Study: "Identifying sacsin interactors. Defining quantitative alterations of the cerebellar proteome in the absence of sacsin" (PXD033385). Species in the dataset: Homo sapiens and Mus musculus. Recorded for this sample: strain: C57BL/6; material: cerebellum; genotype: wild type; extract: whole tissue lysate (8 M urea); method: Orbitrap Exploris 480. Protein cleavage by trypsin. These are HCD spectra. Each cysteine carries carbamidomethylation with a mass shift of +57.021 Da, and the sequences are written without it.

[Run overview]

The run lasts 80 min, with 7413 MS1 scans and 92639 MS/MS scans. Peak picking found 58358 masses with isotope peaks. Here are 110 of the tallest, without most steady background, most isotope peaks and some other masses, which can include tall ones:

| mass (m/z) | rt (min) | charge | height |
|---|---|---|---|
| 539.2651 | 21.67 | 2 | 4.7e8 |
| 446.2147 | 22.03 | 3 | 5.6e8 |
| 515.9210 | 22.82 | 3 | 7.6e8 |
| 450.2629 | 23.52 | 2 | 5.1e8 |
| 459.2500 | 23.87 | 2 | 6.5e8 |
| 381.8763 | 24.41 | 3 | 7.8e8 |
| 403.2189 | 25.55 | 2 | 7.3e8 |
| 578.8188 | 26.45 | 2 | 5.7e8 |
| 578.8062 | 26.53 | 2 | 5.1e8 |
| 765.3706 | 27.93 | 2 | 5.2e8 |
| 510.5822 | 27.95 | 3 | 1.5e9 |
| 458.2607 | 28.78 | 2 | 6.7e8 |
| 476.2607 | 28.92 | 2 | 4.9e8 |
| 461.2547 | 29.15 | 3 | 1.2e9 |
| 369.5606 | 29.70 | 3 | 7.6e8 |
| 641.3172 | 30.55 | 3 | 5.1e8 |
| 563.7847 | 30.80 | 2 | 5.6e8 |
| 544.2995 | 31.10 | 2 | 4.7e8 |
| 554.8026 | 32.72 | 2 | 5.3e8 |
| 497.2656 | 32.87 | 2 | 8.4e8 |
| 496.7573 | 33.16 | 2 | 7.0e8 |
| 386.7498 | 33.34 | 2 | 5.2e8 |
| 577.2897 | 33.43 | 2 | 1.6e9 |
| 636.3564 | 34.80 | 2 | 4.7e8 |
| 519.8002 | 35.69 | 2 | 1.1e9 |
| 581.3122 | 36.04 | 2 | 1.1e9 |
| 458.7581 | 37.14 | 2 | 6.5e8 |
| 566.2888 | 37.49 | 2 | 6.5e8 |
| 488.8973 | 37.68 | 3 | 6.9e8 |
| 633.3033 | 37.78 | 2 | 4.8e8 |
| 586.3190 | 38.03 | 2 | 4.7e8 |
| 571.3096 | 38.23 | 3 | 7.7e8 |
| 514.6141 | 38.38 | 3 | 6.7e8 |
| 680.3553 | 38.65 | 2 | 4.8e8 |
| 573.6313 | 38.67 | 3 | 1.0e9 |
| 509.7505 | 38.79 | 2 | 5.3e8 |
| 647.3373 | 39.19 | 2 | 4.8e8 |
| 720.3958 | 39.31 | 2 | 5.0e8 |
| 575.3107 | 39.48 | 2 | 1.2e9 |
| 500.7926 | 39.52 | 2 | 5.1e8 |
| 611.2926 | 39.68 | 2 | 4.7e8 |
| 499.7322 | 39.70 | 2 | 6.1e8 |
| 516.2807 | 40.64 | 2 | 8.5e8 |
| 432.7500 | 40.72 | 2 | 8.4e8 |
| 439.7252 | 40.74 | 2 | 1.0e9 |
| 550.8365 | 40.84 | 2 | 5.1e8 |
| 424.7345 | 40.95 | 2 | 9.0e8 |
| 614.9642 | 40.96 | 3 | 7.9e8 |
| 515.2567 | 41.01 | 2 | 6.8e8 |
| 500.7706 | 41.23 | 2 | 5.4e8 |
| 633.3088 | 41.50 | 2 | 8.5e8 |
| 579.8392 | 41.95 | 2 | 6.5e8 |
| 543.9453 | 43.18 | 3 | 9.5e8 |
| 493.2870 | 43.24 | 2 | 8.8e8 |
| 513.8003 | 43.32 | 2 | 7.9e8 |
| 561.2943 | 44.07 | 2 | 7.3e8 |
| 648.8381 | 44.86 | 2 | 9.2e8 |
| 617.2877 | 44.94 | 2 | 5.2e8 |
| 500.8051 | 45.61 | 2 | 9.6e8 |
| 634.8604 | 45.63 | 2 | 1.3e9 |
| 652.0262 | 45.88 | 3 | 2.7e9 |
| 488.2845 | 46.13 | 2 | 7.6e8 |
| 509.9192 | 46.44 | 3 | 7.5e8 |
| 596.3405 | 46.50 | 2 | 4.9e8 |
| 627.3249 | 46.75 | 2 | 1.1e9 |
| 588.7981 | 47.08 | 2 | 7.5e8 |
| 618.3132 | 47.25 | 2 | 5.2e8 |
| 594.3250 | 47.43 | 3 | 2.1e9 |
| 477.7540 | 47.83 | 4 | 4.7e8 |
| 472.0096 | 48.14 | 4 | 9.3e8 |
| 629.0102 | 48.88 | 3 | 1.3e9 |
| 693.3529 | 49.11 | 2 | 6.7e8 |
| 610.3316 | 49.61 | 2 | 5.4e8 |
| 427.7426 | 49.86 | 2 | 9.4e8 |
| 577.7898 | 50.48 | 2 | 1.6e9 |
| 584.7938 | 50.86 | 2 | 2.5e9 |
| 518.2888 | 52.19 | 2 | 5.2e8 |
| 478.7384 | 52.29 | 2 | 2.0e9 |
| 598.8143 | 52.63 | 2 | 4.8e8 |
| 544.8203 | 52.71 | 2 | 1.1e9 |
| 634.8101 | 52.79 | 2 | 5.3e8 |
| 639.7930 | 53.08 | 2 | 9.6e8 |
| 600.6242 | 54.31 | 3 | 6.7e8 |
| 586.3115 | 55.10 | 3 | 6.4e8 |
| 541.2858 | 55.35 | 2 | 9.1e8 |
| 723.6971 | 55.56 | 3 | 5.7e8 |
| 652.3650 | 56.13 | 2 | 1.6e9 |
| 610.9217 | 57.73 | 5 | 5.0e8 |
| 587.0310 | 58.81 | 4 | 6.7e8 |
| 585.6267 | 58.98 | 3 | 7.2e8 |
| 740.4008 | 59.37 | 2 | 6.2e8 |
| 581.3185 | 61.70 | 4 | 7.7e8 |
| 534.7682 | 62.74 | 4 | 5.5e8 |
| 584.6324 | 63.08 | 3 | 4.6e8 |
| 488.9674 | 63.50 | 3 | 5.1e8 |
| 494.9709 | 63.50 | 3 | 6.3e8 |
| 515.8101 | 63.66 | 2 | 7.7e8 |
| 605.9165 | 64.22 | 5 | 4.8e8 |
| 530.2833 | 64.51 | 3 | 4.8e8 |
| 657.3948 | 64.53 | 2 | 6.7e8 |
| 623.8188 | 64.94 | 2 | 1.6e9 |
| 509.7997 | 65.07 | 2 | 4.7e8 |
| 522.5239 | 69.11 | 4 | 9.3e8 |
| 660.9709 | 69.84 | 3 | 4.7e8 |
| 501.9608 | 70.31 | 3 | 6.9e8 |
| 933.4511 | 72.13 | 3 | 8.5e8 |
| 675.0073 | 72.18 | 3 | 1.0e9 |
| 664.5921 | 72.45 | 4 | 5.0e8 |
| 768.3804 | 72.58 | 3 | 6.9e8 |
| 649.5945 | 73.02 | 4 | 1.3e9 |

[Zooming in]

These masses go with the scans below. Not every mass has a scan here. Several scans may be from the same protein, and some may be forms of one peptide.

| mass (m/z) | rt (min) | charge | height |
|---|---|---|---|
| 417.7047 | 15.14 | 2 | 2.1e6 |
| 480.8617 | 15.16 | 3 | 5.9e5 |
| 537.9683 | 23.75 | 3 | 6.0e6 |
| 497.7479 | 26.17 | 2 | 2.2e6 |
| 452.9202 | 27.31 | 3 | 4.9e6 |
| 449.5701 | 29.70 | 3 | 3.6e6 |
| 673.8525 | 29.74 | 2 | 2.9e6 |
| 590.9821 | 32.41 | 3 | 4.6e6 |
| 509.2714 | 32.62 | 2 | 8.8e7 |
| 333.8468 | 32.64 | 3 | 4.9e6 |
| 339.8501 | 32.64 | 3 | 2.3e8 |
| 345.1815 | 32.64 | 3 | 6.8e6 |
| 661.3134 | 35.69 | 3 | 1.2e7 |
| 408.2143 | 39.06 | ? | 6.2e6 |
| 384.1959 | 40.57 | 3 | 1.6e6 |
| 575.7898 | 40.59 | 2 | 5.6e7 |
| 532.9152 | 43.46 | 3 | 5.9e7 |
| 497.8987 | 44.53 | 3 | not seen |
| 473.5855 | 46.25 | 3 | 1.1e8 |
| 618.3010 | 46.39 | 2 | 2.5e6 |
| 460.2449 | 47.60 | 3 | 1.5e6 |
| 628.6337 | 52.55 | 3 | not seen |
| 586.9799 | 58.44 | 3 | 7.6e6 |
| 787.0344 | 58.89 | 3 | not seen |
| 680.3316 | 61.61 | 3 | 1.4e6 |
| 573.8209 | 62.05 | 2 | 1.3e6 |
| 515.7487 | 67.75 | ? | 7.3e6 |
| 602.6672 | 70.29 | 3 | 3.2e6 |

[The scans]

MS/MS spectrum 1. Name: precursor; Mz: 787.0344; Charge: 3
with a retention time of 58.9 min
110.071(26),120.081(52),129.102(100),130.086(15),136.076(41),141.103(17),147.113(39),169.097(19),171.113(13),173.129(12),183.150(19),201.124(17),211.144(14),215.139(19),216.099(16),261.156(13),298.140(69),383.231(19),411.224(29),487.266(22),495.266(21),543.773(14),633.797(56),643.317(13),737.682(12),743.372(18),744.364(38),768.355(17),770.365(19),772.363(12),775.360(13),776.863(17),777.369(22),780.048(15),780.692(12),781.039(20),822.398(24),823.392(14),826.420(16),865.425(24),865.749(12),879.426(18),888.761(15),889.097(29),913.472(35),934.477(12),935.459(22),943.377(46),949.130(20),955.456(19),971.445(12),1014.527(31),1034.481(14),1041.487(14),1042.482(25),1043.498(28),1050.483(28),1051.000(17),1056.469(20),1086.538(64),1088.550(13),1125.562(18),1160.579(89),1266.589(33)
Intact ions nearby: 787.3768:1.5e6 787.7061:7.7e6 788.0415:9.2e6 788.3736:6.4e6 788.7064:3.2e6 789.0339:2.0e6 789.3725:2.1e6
Rank 1: N[Deamidated]TVCTGNYTFIPYMVTPHNK via the M+1 peak [uncertain, 40%]; else NTVCTGN[Deamidated]YTFIPYMVTPHNK via the M+1 peak [outside chance, 30%]
Source protein: Mitogen-activated protein kinase kinase kinase 5 (Map3k5, O35099), if the peptide is right
Peak identities under the best match: H immonium (110.071), F immonium (120.081), y1-H2O (129.102), y1-NH3 (130.086), Y immonium (136.076), y1 (147.113), y2 (261.156), b3-H2O (298.140), y4 (495.266), y9++ (543.773), p-H2O+++ (780.692), y7 (826.420), y9 (1086.538)

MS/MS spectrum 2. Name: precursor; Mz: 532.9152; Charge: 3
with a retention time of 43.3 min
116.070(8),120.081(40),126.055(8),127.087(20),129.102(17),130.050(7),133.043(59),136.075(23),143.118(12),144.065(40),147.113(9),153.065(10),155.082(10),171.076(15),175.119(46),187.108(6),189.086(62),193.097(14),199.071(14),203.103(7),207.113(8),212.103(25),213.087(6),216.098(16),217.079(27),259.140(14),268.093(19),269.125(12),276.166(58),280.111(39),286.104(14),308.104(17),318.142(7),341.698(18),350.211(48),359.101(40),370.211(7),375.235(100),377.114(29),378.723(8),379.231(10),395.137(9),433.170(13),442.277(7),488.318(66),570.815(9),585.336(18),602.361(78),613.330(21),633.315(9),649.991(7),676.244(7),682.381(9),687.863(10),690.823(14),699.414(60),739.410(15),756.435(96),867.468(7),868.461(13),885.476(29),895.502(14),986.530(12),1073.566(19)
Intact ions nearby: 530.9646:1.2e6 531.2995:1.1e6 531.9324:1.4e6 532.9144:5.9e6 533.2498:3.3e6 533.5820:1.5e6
Rank 1: DTCFSTEGPNLVTR [secure, 99%]
Source protein: Albumin (Alb, P07724)
Peak identities: F immonium (120.081), internal-GP-CO (127.087), C(cam) immonium (133.043), internal-GP (155.082), y1 (175.119), a2 (189.086), b2-H2O (199.071), internal-PN (212.103), b2 (217.079), y2-NH3 (259.140), internal-GPN (269.125), y2 (276.166), internal-CF-CO (280.111), internal-CF (308.104), y6-NH3++ (341.698), y6++ (350.211), b3-H2O (359.101), y7-NH3++ (370.211), y3 (375.235), b3 (377.114), y7++ (378.723), internal-CFS (395.137), y4 (488.318), y5-NH3 (585.336), y5 (602.361), y6-NH3 (682.381), y6 (699.414), y7-NH3 (739.410), y7 (756.435), y8-H2O (867.468), y8 (885.476), y9 (986.530), y10 (1073.566)

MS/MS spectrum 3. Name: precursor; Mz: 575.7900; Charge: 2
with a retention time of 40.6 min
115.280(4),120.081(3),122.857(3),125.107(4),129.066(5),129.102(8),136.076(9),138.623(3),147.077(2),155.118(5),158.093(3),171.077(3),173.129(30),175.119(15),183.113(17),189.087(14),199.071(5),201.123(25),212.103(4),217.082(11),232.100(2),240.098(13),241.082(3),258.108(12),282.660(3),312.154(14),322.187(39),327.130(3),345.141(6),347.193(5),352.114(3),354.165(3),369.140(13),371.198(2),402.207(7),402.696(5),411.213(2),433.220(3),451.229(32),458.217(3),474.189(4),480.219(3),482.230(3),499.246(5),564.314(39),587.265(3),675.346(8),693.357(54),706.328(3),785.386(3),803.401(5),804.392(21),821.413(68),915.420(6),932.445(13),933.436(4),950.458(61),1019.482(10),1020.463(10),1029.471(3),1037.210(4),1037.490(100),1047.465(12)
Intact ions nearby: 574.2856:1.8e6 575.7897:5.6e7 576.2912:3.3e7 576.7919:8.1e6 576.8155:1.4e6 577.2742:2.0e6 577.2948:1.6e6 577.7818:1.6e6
Rank 1: LSEQELEFR [secure, 99%]
Source protein: MICOS complex subunit Mic60 (Immt, Q8CAQ8)
Peak identities: F immonium (120.081), y1-NH3 (158.093), a2 (173.129), y1 (175.119), b2-H2O (183.113), internal-SE-CO (189.087), internal-SE-H2O (199.071), b2 (201.123), internal-SE (217.082), internal-EQ-H2O (240.098), internal-EQ (258.108), y4++ (282.660), b3-H2O (312.154), y2 (322.187), internal-SEQ-H2O (327.130), internal-SEQ (345.141), y6-H2O++ (402.207), y6-NH3++ (402.696), y6++ (411.213), y3-H2O (433.220), y3 (451.229), y4 (564.314), b5 (587.265), y5-H2O (675.346), y5 (693.357), y6-H2O (803.401), y6-NH3 (804.392), y6 (821.413), y7-H2O (932.445), y7-NH3 (933.436), y7 (950.458), y8-H2O (1019.482), y8-NH3 (1020.463), y8 (1037.490)

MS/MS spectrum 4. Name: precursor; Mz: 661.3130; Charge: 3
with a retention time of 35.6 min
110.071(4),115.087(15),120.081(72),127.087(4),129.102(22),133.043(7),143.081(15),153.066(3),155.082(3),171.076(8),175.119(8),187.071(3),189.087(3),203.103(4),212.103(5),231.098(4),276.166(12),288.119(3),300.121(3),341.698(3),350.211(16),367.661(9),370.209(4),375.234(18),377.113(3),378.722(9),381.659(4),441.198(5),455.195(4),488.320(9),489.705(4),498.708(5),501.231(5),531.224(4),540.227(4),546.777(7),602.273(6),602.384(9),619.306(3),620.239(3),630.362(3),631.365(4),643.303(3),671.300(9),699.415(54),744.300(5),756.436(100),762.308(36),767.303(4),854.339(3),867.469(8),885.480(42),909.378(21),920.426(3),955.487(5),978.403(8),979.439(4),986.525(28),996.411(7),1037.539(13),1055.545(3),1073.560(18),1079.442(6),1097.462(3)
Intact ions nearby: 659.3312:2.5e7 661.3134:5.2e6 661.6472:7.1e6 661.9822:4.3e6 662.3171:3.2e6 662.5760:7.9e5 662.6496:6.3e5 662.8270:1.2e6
Relative to scan 2, this peptide measures about 385.19 Da heavier. Shared peaks include scan 2's y4, y6, y6++, y7, y7++, y8, y9 and y10. Shifted by that mass: that scan's b2 to 602.273 (b6 here), b3 to 762.308 (b7 here).
Rank 1: AADKDTCFSTEGPNLVTR [secure, 99%]
Source protein: Albumin (Alb, P07724)
Peak identities: a2 (115.087), F immonium (120.081), internal-GP-CO (127.087), C(cam) immonium (133.043), b2 (143.081), internal-GP (155.082), internal-ST-H2O (171.076), y1 (175.119), internal-AD (187.071), internal-ST (189.087), internal-TE-CO (203.103), internal-PN (212.103), internal-TE (231.098), y2 (276.166), internal-TEG (288.119), y6-NH3++ (341.698), y6++ (350.211), y7-NH3++ (370.209), y3 (375.234), internal-DTC (377.113), y7++ (378.722), b7++ (381.659), b8++ (455.195), y4 (488.320), b9-H2O++ (489.705), b9++ (498.708), b5 (501.231), b10-H2O++ (540.227), b6 (602.273), y6 (699.415), b7-H2O (744.300), y7 (756.436), b7 (762.308), y8-H2O (867.469), y8 (885.480), b8 (909.378), y16++ (920.426), b9-H2O (978.403), y9 (986.525), b9 (996.411), y10-H2O (1055.545), y10 (1073.560), b10-H2O (1079.442), b10 (1097.462)

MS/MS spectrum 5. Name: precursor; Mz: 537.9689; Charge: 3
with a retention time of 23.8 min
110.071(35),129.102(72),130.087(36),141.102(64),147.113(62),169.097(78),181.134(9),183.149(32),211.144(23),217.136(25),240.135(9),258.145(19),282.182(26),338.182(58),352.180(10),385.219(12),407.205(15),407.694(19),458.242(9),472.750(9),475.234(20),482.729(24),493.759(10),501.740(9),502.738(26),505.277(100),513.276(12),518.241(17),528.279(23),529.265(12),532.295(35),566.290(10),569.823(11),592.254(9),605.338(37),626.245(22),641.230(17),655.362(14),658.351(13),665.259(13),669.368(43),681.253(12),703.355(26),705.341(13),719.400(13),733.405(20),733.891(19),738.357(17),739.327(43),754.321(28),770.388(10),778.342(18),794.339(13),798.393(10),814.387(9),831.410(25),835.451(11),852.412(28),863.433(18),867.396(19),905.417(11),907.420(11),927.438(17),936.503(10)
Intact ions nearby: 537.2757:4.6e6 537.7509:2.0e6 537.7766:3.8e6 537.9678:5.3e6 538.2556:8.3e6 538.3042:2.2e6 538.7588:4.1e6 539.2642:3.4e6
Rank 1: RIDQLNRELAQQK [secure, 99%]
Source protein: MICOS complex subunit Mic60 (Immt, Q8CAQ8)
Peak identities: y1-H2O (129.102), y1-NH3 (130.087), y1 (147.113), y2-NH3 (258.145), b3 (385.219), b4 (513.276), p-NH3+++ (532.295), b9++ (569.823), b10++ (605.338), b11++ (669.368), y12-H2O++ (719.400)
Likely co-fragmented peptide: MLQHIDYR/2 at m/z 538.27, with y2 (338.182), y4 (566.290), y5 (703.355), b6 (738.357), y6 (831.410)

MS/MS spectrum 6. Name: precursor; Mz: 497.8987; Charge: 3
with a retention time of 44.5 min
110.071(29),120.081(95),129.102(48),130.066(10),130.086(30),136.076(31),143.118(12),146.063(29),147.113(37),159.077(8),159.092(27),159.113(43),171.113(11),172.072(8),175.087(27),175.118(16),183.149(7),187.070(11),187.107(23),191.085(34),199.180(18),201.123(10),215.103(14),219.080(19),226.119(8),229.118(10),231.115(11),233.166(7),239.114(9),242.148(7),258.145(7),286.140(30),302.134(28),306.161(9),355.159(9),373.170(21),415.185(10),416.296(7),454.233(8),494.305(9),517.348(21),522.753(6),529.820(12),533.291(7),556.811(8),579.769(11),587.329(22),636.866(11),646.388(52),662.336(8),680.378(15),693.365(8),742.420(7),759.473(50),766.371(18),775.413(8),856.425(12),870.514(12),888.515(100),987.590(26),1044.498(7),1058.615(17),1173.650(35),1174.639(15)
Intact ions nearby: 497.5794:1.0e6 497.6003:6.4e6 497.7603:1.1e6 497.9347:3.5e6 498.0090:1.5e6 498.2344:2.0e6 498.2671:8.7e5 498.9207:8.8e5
Rank 1: FWNGMYNRFEK [secure, 99%]
Source protein: Phosphatidylinositol-3-phosphate phosphatase MTMR7 (Mtmr7, Q9Z2C9)
Peak identities: F immonium (120.081), y1-H2O (129.102), y2-NH3++ (130.066), y1-NH3 (130.086), Y immonium (136.076), y1 (147.113), W immonium (159.092), y2-H2O (258.145), a2 (306.161), y8++ (522.753), y9++ (579.769), y5 (693.365), y6 (856.425), y8 (1044.498)
Likely co-fragmented peptide: MSVDAVEIETLRK/3 at m/z 497.60, with b2 (219.080), y3 (416.296), y4 (517.348), y5 (646.388), y6 (759.473), y7 (888.515), y9 (1058.615), y10 (1173.650)

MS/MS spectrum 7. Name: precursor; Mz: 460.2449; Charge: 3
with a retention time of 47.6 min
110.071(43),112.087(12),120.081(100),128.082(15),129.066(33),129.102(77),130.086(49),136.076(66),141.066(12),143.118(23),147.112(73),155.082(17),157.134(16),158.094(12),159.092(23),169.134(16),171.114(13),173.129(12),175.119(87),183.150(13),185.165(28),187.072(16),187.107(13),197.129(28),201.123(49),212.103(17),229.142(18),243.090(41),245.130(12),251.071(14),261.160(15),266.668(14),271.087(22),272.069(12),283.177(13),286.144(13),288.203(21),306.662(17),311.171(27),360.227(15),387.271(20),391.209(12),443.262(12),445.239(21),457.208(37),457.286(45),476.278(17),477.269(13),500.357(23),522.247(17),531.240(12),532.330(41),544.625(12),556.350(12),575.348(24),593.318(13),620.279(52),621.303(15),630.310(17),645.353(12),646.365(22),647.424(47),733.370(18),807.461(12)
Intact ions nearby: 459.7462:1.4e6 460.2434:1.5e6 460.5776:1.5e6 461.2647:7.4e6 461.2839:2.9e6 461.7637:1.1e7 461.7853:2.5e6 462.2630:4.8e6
Rank 1: NRADYLNPLFR [secure, 98%]
Source protein: Phosphatidylinositol-3-phosphate phosphatase MTMR7 (Mtmr7, Q9Z2C9)
Peak identities: R-NH3 immonium (112.087), F immonium (120.081), Y immonium (136.076), y1-NH3 (158.094), y1 (175.119), y4++ (266.668), b4 (457.208), y4 (532.330), b5 (620.279), y5 (646.365), b6 (733.370)

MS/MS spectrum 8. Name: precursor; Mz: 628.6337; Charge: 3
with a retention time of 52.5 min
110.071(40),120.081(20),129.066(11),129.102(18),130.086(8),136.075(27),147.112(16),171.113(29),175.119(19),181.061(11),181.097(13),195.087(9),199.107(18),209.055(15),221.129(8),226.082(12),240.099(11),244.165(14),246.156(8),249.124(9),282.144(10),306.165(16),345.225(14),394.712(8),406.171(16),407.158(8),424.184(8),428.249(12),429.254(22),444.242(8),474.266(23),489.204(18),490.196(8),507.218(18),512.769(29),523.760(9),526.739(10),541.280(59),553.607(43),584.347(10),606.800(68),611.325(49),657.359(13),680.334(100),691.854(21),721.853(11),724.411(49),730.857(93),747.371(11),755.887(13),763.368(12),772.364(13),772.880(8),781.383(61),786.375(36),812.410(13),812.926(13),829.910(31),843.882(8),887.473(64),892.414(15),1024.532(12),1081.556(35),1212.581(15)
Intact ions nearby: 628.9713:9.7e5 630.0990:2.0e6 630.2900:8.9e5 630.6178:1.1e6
Rank 1: [Glu->pyro-Glu]-ENPTTFMGHYLHEVAR [favoured, 75%]
Source protein: Albumin (Alb, P07724), if the peptide is right
Peak identities: H immonium (110.071), F immonium (120.081), Y immonium (136.075), internal-VA (171.113), y1 (175.119), internal-PT-H2O (181.097), internal-GH (195.087), internal-PT (199.107), b2-NH3 (209.055), internal-TF-CO (221.129), b2 (226.082), y2 (246.156), internal-TF (249.124), y5++ (306.165), y3 (345.225), b4-H2O (406.171), b4-NH3 (407.158), b4 (424.184), y7++ (444.242), y4 (474.266), b5-H2O (507.218), y8++ (512.769), y9++ (541.280), y14+++ (553.607), y10++ (606.800), y5 (611.325), y11++ (680.334), y12-H2O++ (721.853), y6 (724.411), y12++ (730.857), y13++ (781.383), y14++ (829.910), y7 (887.473), y8 (1024.532), y9 (1081.556)

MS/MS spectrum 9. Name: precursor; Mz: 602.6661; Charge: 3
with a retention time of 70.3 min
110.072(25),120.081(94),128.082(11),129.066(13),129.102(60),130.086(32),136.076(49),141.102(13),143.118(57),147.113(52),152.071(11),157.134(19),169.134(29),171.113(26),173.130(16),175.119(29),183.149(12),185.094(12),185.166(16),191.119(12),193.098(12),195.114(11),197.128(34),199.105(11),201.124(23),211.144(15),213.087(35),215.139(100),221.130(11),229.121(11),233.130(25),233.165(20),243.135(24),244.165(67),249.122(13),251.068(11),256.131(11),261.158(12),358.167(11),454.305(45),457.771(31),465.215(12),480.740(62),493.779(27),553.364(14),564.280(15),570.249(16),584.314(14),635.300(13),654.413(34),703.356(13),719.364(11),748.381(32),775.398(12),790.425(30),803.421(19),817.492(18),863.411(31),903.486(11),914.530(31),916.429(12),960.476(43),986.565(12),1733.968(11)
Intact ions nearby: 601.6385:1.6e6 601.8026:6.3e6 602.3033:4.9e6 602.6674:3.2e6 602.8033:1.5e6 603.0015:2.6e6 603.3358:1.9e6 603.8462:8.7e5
Rank 1: LFGM[Oxidation]VLGSAPYTVPLPK [secure, 99%]
Source protein: MICOS complex subunit Mic60 (Immt, Q8CAQ8)
Peak identities: F immonium (120.081), y1-H2O (129.102), y1-NH3 (130.086), Y immonium (136.076), y1 (147.113), a2 (233.165), y2 (244.165), b2 (261.158), y4 (454.305), y8++ (457.771), b4 (465.215), y5 (553.364), b5 (564.280), y6 (654.413), b8-H2O (803.421), y7 (817.492), y8 (914.530)

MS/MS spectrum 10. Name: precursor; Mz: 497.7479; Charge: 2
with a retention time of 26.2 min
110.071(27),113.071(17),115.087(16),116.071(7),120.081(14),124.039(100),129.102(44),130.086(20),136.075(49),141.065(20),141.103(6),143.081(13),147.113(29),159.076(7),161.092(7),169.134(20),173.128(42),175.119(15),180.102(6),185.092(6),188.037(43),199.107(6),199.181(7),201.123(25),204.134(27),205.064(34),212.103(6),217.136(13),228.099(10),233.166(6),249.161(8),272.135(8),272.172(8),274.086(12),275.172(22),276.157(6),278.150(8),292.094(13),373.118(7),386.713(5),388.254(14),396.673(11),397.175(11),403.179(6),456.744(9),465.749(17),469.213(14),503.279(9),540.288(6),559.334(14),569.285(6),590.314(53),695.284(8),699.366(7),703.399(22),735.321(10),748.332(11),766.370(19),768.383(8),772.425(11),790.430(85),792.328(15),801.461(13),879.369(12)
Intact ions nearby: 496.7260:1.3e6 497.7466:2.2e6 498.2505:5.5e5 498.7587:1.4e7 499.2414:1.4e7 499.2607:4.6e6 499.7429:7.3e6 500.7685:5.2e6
Rank 1: GM[Oxidation]SISDLAGK [secure, 99%]
Source protein: MICOS complex subunit Mic60 (Immt, Q8CAQ8)
Peak identities: y1-H2O (129.102), y1-NH3 (130.086), b2-CH4SO (141.065), y1 (147.113), y2 (204.134), b2 (205.064), b3-CH4SO (228.099), b3-H2O (274.086), y3 (275.172), b3 (292.094), y8-H2O++ (386.713), y4 (388.254), internal-SISD (403.179), p-CH4SO++ (465.749), y5 (503.279), y6 (590.314), y7 (703.399), y8-H2O (772.425), y8 (790.430)

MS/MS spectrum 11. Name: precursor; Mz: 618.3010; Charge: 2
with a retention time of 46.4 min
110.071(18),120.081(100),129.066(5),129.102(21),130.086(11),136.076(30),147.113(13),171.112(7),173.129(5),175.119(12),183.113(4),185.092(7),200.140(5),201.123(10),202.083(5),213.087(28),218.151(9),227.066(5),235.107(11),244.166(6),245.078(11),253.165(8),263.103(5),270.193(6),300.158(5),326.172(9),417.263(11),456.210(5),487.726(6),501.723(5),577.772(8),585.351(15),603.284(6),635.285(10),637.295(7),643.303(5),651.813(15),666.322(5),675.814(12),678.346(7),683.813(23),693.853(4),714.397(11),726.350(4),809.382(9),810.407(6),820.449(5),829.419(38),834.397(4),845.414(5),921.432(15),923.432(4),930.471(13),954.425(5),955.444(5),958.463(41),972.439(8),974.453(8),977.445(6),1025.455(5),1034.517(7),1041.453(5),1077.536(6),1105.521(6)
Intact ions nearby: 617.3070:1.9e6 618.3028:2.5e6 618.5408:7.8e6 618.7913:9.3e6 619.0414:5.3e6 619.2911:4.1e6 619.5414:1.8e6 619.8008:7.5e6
Rank 1: NSLSEEIANMK [probable, 90%]
Source protein: Liprin-alpha-3 (Ppfia3, P60469)
Peak identities: y1-H2O (129.102), y1-NH3 (130.086), y1 (147.113), b2 (202.083), y7 (834.397), y8 (921.432), y9 (1034.517)
Likely co-fragmented peptide: LRFPAEDEFPDLSSHNNHM[Oxidation]AK/4 at m/z 618.54, with y2 (218.151), b2 (270.193), b3 (417.263), b5 (585.351), b6 (714.397), b7 (829.419), y8 (954.425), b8 (958.463), y9 (1041.453)

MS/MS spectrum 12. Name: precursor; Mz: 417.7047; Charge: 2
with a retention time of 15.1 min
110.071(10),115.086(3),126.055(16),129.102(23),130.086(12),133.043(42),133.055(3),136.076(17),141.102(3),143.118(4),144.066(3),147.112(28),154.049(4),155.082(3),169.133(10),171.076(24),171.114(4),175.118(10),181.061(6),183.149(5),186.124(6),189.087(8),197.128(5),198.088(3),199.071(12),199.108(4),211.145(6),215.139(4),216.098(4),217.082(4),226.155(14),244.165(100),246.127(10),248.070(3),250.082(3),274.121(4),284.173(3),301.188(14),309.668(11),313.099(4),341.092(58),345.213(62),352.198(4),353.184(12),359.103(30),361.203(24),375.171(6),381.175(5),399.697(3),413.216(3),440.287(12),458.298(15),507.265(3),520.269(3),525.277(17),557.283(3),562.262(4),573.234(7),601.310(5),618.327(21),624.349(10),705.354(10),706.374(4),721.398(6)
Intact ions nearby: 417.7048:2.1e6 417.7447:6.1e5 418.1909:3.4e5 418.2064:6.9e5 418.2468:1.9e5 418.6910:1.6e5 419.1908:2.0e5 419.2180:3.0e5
Rank 1: ESCLTPK [secure, 99%]
Source protein: Albumin (Alb, P07724)
Peak identities: y1-H2O (129.102), y1-NH3 (130.086), C(cam) immonium (133.043), y1 (147.112), internal-TP-CO (171.114), a2 (189.087), internal-LT-H2O (197.128), b2-H2O (199.071), internal-TP (199.108), internal-LT (215.139), b2 (217.082), y2-H2O (226.155), y2 (244.165), internal-CL-CO (246.127), internal-SC (248.070), internal-CL (274.121), y5++ (309.668), y3 (345.213), y6++ (353.184), b3-H2O (359.103), internal-CLT (375.171), y4-H2O (440.287), y4 (458.298), b5-H2O (573.234), y5 (618.327), y6 (705.354)

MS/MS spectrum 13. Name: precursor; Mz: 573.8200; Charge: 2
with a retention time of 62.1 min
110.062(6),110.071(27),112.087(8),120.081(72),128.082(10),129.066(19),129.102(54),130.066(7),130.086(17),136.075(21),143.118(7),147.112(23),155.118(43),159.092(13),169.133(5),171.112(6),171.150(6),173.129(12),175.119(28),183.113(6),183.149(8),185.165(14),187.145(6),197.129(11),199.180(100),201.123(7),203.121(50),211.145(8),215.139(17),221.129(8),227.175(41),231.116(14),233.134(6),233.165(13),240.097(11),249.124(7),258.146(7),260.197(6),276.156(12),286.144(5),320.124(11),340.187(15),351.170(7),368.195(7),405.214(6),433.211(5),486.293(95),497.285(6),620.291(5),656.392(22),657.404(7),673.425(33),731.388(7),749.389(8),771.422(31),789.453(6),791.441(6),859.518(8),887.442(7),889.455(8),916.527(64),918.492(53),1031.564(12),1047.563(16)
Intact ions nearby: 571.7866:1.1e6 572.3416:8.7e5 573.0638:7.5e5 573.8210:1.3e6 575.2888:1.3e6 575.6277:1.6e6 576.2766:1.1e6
Rank 1: VMGWVSGLGLK [secure, 99%]
Source protein: Liprin-alpha-3 (Ppfia3, P60469)
Peak identities: y1-H2O (129.102), y1-NH3 (130.086), y1 (147.112), W immonium (159.092), a2 (203.121), b2 (231.116), internal-SGL (258.146), y2 (260.197), y7-NH3 (656.392), y7 (673.425), b9 (887.442), y9 (916.527), y10 (1047.563)

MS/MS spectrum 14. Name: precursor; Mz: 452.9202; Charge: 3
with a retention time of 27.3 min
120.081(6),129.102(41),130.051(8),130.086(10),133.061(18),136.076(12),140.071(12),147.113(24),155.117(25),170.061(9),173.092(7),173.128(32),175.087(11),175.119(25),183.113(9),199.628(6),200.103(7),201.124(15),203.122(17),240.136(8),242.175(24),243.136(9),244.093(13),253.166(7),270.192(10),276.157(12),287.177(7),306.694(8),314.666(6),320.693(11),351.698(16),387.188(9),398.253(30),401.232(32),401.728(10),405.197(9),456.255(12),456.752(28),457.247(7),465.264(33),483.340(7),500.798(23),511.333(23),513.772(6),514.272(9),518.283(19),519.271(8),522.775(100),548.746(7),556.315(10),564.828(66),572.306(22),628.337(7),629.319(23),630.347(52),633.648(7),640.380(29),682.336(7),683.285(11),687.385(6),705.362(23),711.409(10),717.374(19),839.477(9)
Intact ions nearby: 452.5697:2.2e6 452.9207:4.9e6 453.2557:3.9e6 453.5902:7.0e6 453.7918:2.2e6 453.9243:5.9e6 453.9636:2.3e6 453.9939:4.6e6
Rank 1: LRQLEAQLEEK [secure, 99%]
Source protein: Liprin-alpha-3 (Ppfia3, P60469)
Peak identities: y1-H2O (129.102), y1-NH3 (130.086), y1 (147.113), b3++ (199.628), b2-NH3 (253.166), b2 (270.192), y2 (276.157), y5-H2O++ (314.666), b5++ (320.693), y3-H2O (387.188), b3 (398.253), y3 (405.197), a4 (483.340), b4 (511.333), y4 (518.283), y5-H2O (628.337), y5-NH3 (629.319), b5 (640.380), b6 (711.409), y6 (717.374), b7 (839.477)

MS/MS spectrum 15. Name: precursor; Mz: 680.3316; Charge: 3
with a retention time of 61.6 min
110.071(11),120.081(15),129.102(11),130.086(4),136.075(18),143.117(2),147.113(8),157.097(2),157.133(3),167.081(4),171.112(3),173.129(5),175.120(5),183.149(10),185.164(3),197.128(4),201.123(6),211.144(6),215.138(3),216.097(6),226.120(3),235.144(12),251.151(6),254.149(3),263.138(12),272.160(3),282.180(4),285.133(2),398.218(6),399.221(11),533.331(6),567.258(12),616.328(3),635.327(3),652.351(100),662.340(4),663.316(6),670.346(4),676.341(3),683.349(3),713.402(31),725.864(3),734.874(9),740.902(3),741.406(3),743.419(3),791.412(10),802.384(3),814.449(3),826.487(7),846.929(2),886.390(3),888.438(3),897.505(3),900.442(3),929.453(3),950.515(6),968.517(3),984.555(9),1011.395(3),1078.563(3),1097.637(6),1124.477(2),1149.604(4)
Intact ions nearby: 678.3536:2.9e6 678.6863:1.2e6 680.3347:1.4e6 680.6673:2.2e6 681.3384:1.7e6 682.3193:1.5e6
Rank 1: [Gln->pyro-Glu]-QMSQLEEELGTAHRELGK [probable, 90%]
Source protein: Liprin-alpha-3 (Ppfia3, P60469)
Peak identities: H immonium (110.071), y1-H2O (129.102), y1-NH3 (130.086), y1 (147.113), y12++ (670.346), y13-H2O++ (725.864), y13++ (734.874), y14++ (791.412), y15-NH3++ (846.929), y9-H2O (950.515), y9 (968.517)

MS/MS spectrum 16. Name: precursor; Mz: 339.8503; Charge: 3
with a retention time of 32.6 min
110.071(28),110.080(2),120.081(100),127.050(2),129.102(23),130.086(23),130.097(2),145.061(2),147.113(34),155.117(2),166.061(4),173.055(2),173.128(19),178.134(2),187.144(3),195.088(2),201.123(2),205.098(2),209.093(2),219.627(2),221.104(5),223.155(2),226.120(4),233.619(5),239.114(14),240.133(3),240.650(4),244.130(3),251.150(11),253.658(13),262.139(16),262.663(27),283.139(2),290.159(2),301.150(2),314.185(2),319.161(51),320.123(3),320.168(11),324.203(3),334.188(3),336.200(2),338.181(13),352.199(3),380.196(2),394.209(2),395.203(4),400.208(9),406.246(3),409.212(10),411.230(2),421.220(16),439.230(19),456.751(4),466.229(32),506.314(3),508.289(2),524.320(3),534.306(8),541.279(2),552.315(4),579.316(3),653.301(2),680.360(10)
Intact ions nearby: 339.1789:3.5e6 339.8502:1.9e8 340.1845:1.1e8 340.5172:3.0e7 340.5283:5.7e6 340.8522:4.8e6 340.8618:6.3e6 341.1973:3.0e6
Rank 1: SLHTLFGDK [secure, 99%]
Source protein: Albumin (Alb, P07724)
Peak identities: H immonium (110.071), F immonium (120.081), y1-H2O (129.102), y1-NH3 (130.086), internal-GD-CO (145.061), y1 (147.113), internal-GD (173.055), a2 (173.128), b2 (201.123), internal-FG (205.098), internal-HT-H2O (221.104), internal-LH-CO (223.155), y4++ (233.619), internal-HT (239.114), y2-H2O (244.130), internal-LH (251.150), y2 (262.139), y5++ (290.159), y3-H2O (301.150), y3 (319.161), internal-FGD (320.123), b3-H2O (320.168), internal-LHT-H2O (334.188), b3 (338.181), internal-LHT (352.199), y7-H2O++ (400.208), y7++ (409.212), b4-H2O (421.220), b4 (439.230), y8-H2O++ (456.751), y4 (466.229), a5 (524.320), b5-H2O (534.306), b5 (552.315), y5 (579.316), y6 (680.360)

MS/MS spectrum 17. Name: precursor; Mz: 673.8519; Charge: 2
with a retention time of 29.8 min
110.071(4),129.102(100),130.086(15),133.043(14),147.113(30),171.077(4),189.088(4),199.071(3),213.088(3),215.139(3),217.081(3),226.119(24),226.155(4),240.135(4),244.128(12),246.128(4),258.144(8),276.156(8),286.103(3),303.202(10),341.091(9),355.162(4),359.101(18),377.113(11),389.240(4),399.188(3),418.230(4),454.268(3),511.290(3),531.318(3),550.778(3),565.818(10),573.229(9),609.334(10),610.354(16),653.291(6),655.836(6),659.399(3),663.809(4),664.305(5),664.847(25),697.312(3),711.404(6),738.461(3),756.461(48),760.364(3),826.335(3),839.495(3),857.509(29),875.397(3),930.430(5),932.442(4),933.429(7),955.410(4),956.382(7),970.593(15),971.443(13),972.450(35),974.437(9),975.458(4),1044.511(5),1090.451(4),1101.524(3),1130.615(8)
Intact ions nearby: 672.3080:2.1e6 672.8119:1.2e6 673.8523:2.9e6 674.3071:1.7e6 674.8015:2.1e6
Compared with scan 12, this peptide measures about 512.29 Da heavier. The peaks in common include that scan's b2 and y1. Moved by the same mass, divided by the ion's charge: scan 12's y2 to 756.461 (y7 here), y3 to 857.509 (y8 here), y4 to 970.593 (y9 here), y5 to 1130.615 (y10 here), y5++ to 565.818 (y10++ here).
Rank 1: ESCLTPKLDGVK [secure, 99%]
Source protein: Albumin (Alb, P07724)
Peak identities: y1-H2O (129.102), y1-NH3 (130.086), C(cam) immonium (133.043), y1 (147.113), a2 (189.088), b2-H2O (199.071), internal-LT (215.139), b2 (217.081), internal-PK (226.155), y3 (303.202), b3-H2O (359.101), b3 (377.113), y4 (418.230), internal-PKLD (454.268), internal-PKLDG (511.290), y5 (531.318), y10++ (565.818), b5-H2O (573.229), y11++ (609.334), internal-PKLDGV (610.354), y6 (659.399), p-H2O++ (664.847), y7-H2O (738.461), y7 (756.461), y8-H2O (839.495), y8 (857.509), y9 (970.593), b9 (1044.511), b10 (1101.524), y10 (1130.615)

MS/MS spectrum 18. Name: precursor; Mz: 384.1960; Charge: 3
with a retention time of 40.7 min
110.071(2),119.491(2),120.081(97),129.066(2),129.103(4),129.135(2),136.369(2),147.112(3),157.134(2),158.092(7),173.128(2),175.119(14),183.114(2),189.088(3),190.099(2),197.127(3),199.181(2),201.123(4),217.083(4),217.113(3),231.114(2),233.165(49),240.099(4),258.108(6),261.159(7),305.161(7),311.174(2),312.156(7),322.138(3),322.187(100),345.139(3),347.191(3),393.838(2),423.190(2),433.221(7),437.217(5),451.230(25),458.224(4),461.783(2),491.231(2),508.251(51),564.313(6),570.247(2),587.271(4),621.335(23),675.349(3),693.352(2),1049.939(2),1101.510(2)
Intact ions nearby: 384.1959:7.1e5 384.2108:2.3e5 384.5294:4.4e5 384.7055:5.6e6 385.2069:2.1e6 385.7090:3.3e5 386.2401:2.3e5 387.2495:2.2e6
The same neutral mass as scan 3, in a different charge state and at about the same time. Shared peaks include that scan's b2, b5, y1, y2, y3, y4 and y5.
Rank 1: LSEQELEFR [secure, 99%]
Source protein: MICOS complex subunit Mic60 (Immt, Q8CAQ8)
Peak identities: F immonium (120.081), y1-NH3 (158.092), a2 (173.128), y1 (175.119), b2-H2O (183.114), internal-SE-CO (189.088), b2 (201.123), internal-SE (217.083), y3-H2O++ (217.113), internal-EQ-H2O (240.099), internal-EQ (258.108), y2-NH3 (305.161), b3-H2O (312.156), y2 (322.187), internal-SEQ (345.139), y3-H2O (433.221), y3 (451.230), b4 (458.224), y4 (564.313), b5 (587.271), y5-H2O (675.349), y5 (693.352)

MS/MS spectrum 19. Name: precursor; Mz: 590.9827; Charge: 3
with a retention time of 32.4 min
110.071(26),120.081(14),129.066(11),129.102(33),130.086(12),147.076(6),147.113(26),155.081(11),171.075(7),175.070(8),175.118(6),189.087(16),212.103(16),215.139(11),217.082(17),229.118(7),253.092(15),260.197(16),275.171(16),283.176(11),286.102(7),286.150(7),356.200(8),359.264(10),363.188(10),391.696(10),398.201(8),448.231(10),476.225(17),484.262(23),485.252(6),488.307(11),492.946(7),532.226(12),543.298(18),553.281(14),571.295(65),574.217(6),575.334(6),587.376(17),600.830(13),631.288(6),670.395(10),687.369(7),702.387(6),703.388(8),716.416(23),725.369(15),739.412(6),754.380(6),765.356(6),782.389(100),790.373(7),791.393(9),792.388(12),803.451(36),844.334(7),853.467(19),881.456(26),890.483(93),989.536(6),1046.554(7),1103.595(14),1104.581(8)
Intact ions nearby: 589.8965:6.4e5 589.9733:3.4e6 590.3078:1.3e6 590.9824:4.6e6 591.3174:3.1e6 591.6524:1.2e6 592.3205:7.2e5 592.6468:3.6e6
Rank 1: RQAQSPGGVSSEVEVLK [secure, 99%]
Source protein: Liprin-alpha-3 (Ppfia3, P60469)
Peak identities: y1-H2O (129.102), y1-NH3 (130.086), internal-SS-CO (147.076), y1 (147.113), internal-PG (155.081), internal-SS (175.070), internal-SE-CO (189.087), internal-PGG (212.103), internal-SE (217.082), internal-EV (229.118), y2 (260.197), b5++ (286.150), b3 (356.200), y3 (359.264), b7++ (363.188), b8++ (391.696), internal-PGGVS (398.201), b4 (484.262), y4 (488.307), y11-H2O++ (543.298), b5-H2O (553.281), b5 (571.295), y5 (587.376), y12++ (600.830), y6 (716.416), b7 (725.369), b8-NH3 (765.356), b8 (782.389), y7 (803.451), a9 (853.467), b9 (881.456), y8 (890.483), y11 (1103.595)

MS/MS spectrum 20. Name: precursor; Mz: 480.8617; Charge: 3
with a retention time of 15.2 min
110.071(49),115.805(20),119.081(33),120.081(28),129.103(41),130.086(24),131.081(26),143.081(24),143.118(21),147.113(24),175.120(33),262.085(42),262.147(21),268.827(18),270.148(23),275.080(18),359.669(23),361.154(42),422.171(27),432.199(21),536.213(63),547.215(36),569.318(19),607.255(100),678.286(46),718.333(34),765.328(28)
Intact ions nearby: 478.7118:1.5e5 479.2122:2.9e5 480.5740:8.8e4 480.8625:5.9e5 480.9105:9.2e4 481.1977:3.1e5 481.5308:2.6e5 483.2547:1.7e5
Rank 1: TCVADESAANCDK [secure, 99%]
Source protein: Albumin (Alb, P07724)
Peak identities: y1-H2O (129.103), y1-NH3 (130.086), internal-AA (143.081), y1 (147.113), b2 (262.085), internal-NC (275.080), b3 (361.154), y3 (422.171), b4 (432.199), y4 (536.213), b5 (547.215), y5 (607.255), y6 (678.286), y7 (765.328)

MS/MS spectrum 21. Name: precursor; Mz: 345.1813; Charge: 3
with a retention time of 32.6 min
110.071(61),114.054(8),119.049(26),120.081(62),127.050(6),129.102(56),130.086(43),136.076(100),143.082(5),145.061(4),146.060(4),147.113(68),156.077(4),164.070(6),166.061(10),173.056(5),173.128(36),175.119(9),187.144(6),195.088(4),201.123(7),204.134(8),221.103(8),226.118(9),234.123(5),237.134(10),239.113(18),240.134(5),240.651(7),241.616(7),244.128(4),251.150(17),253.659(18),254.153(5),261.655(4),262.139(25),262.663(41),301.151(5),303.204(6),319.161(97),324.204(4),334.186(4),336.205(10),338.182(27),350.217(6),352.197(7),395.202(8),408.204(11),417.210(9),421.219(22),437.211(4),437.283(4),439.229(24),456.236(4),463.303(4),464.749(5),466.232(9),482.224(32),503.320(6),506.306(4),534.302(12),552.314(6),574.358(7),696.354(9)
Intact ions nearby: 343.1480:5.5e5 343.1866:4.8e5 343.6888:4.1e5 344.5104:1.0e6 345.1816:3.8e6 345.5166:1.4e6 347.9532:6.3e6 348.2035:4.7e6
Rank 1: no confident match

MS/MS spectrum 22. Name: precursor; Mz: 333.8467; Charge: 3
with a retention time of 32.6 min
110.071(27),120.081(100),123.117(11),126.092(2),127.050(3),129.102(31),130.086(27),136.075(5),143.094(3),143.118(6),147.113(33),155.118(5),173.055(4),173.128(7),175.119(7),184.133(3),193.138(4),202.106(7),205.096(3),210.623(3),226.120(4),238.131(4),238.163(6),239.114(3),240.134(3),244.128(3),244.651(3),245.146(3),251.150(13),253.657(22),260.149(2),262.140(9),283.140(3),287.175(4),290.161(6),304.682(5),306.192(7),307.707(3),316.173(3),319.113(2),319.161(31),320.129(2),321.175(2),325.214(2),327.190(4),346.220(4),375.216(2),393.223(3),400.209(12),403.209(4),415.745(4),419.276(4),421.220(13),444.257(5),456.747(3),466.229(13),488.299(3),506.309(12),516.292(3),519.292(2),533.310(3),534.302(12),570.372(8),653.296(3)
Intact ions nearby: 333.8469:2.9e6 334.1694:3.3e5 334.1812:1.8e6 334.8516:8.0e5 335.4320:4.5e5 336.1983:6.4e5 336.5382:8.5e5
Against scan 16, the neutral mass is about 18.01 Da lighter. The peaks in common include that scan's y1, y2, y3, y4 and y5++. Moved by the same mass, divided by the ion's charge: that scan's b4 to 421.220, b5 to 534.302, y7++ to 400.209.
Rank 1: SLHT[Dehydrated]LFGDK [probable, 85%]
Source protein: Albumin (Alb, P07724)
Peak identities: H immonium (110.071), F immonium (120.081), y1-H2O (129.102), y1-NH3 (130.086), y1 (147.113), internal-GD (173.055), a2 (173.128), b4-H2O++ (202.106), internal-FG (205.096), y2-H2O (244.128), internal-LH (251.150), y2 (262.140), y5++ (290.161), y3 (319.161), a4 (393.223), y7++ (400.209), b4-H2O (403.209), b4 (421.220), y8++ (456.747), y4 (466.229), a5 (506.309), b5-H2O (516.292), b5 (534.302)

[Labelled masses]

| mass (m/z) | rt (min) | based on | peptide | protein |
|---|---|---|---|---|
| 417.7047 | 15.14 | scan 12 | ESCLTPK | Alb |
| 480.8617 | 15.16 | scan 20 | TCVADESAANCDK | Alb |
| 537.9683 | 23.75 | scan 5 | RIDQLNRELAQQK | Immt |
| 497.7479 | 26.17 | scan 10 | GM[Oxidation]SISDLAGK | Immt |
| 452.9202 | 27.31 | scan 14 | LRQLEAQLEEK | Ppfia3 |
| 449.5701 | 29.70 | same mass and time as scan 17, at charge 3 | ESCLTPKLDGVK | Alb |
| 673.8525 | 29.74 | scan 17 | ESCLTPKLDGVK | Alb |
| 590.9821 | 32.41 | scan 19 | RQAQSPGGVSSEVEVLK | Ppfia3 |
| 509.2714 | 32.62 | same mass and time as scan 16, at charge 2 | SLHTLFGDK | Alb |
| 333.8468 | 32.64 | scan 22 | SLHT[Dehydrated]LFGDK | Alb |
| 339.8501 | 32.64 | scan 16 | SLHTLFGDK | Alb |
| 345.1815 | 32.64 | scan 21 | unassigned | - |
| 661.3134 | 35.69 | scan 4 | AADKDTCFSTEGPNLVTR | Alb |
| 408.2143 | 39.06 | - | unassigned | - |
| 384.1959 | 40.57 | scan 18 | LSEQELEFR | Immt |
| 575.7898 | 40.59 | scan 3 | LSEQELEFR | Immt |
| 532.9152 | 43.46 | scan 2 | DTCFSTEGPNLVTR | Alb |
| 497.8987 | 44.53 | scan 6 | FWNGMYNRFEK | Mtmr7 |
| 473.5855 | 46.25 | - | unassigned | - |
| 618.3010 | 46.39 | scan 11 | NSLSEEIANMK | Ppfia3 |
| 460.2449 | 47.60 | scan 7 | NRADYLNPLFR | Mtmr7 |
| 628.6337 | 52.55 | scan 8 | [Glu->pyro-Glu]-ENPTTFMGHYLHEVAR (uncertain) | Alb, if the peptide is right |
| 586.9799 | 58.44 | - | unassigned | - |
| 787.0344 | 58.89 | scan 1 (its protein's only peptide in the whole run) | N[Deamidated]TVCTGNYTFIPYMVTPHNK via the M+1 peak (only a guess) | Map3k5, if the peptide is right (rests on one peptide) |
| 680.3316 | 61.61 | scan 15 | [Gln->pyro-Glu]-QMSQLEEELGTAHRELGK | Ppfia3 |
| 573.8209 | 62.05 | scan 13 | VMGWVSGLGLK | Ppfia3 |
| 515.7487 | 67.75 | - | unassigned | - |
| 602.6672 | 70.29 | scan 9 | LFGM[Oxidation]VLGSAPYTVPLPK | Immt |

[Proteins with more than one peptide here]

- Scans 2, 4, 12, 16, 17, 20 and 22: 6 peptides of Albumin (Alb, P07724). These scans cover residues 76-97, 199-210 and 585-602 of its 608 residues. Scan 8 may belong here too.
- Scans 3, 5, 9, 10 and 18: 4 peptides of MICOS complex subunit Mic60 (Immt, Q8CAQ8). These scans cover residues 85-101, 385-394, 410-422 and 516-524 of its 757 residues.
- Scans 6 and 7: 2 peptides of Phosphatidylinositol-3-phosphate phosphatase MTMR7 (Mtmr7, Q9Z2C9). These scans cover residues 466-476 and 499-509 of its 660 residues.
- Scans 11, 13, 14, 15 and 19: 5 peptides of Liprin-alpha-3 (Ppfia3, P60469). These scans cover residues 138-154, 262-279, 399-409, 460-470 and 1046-1056 of its 1194 residues.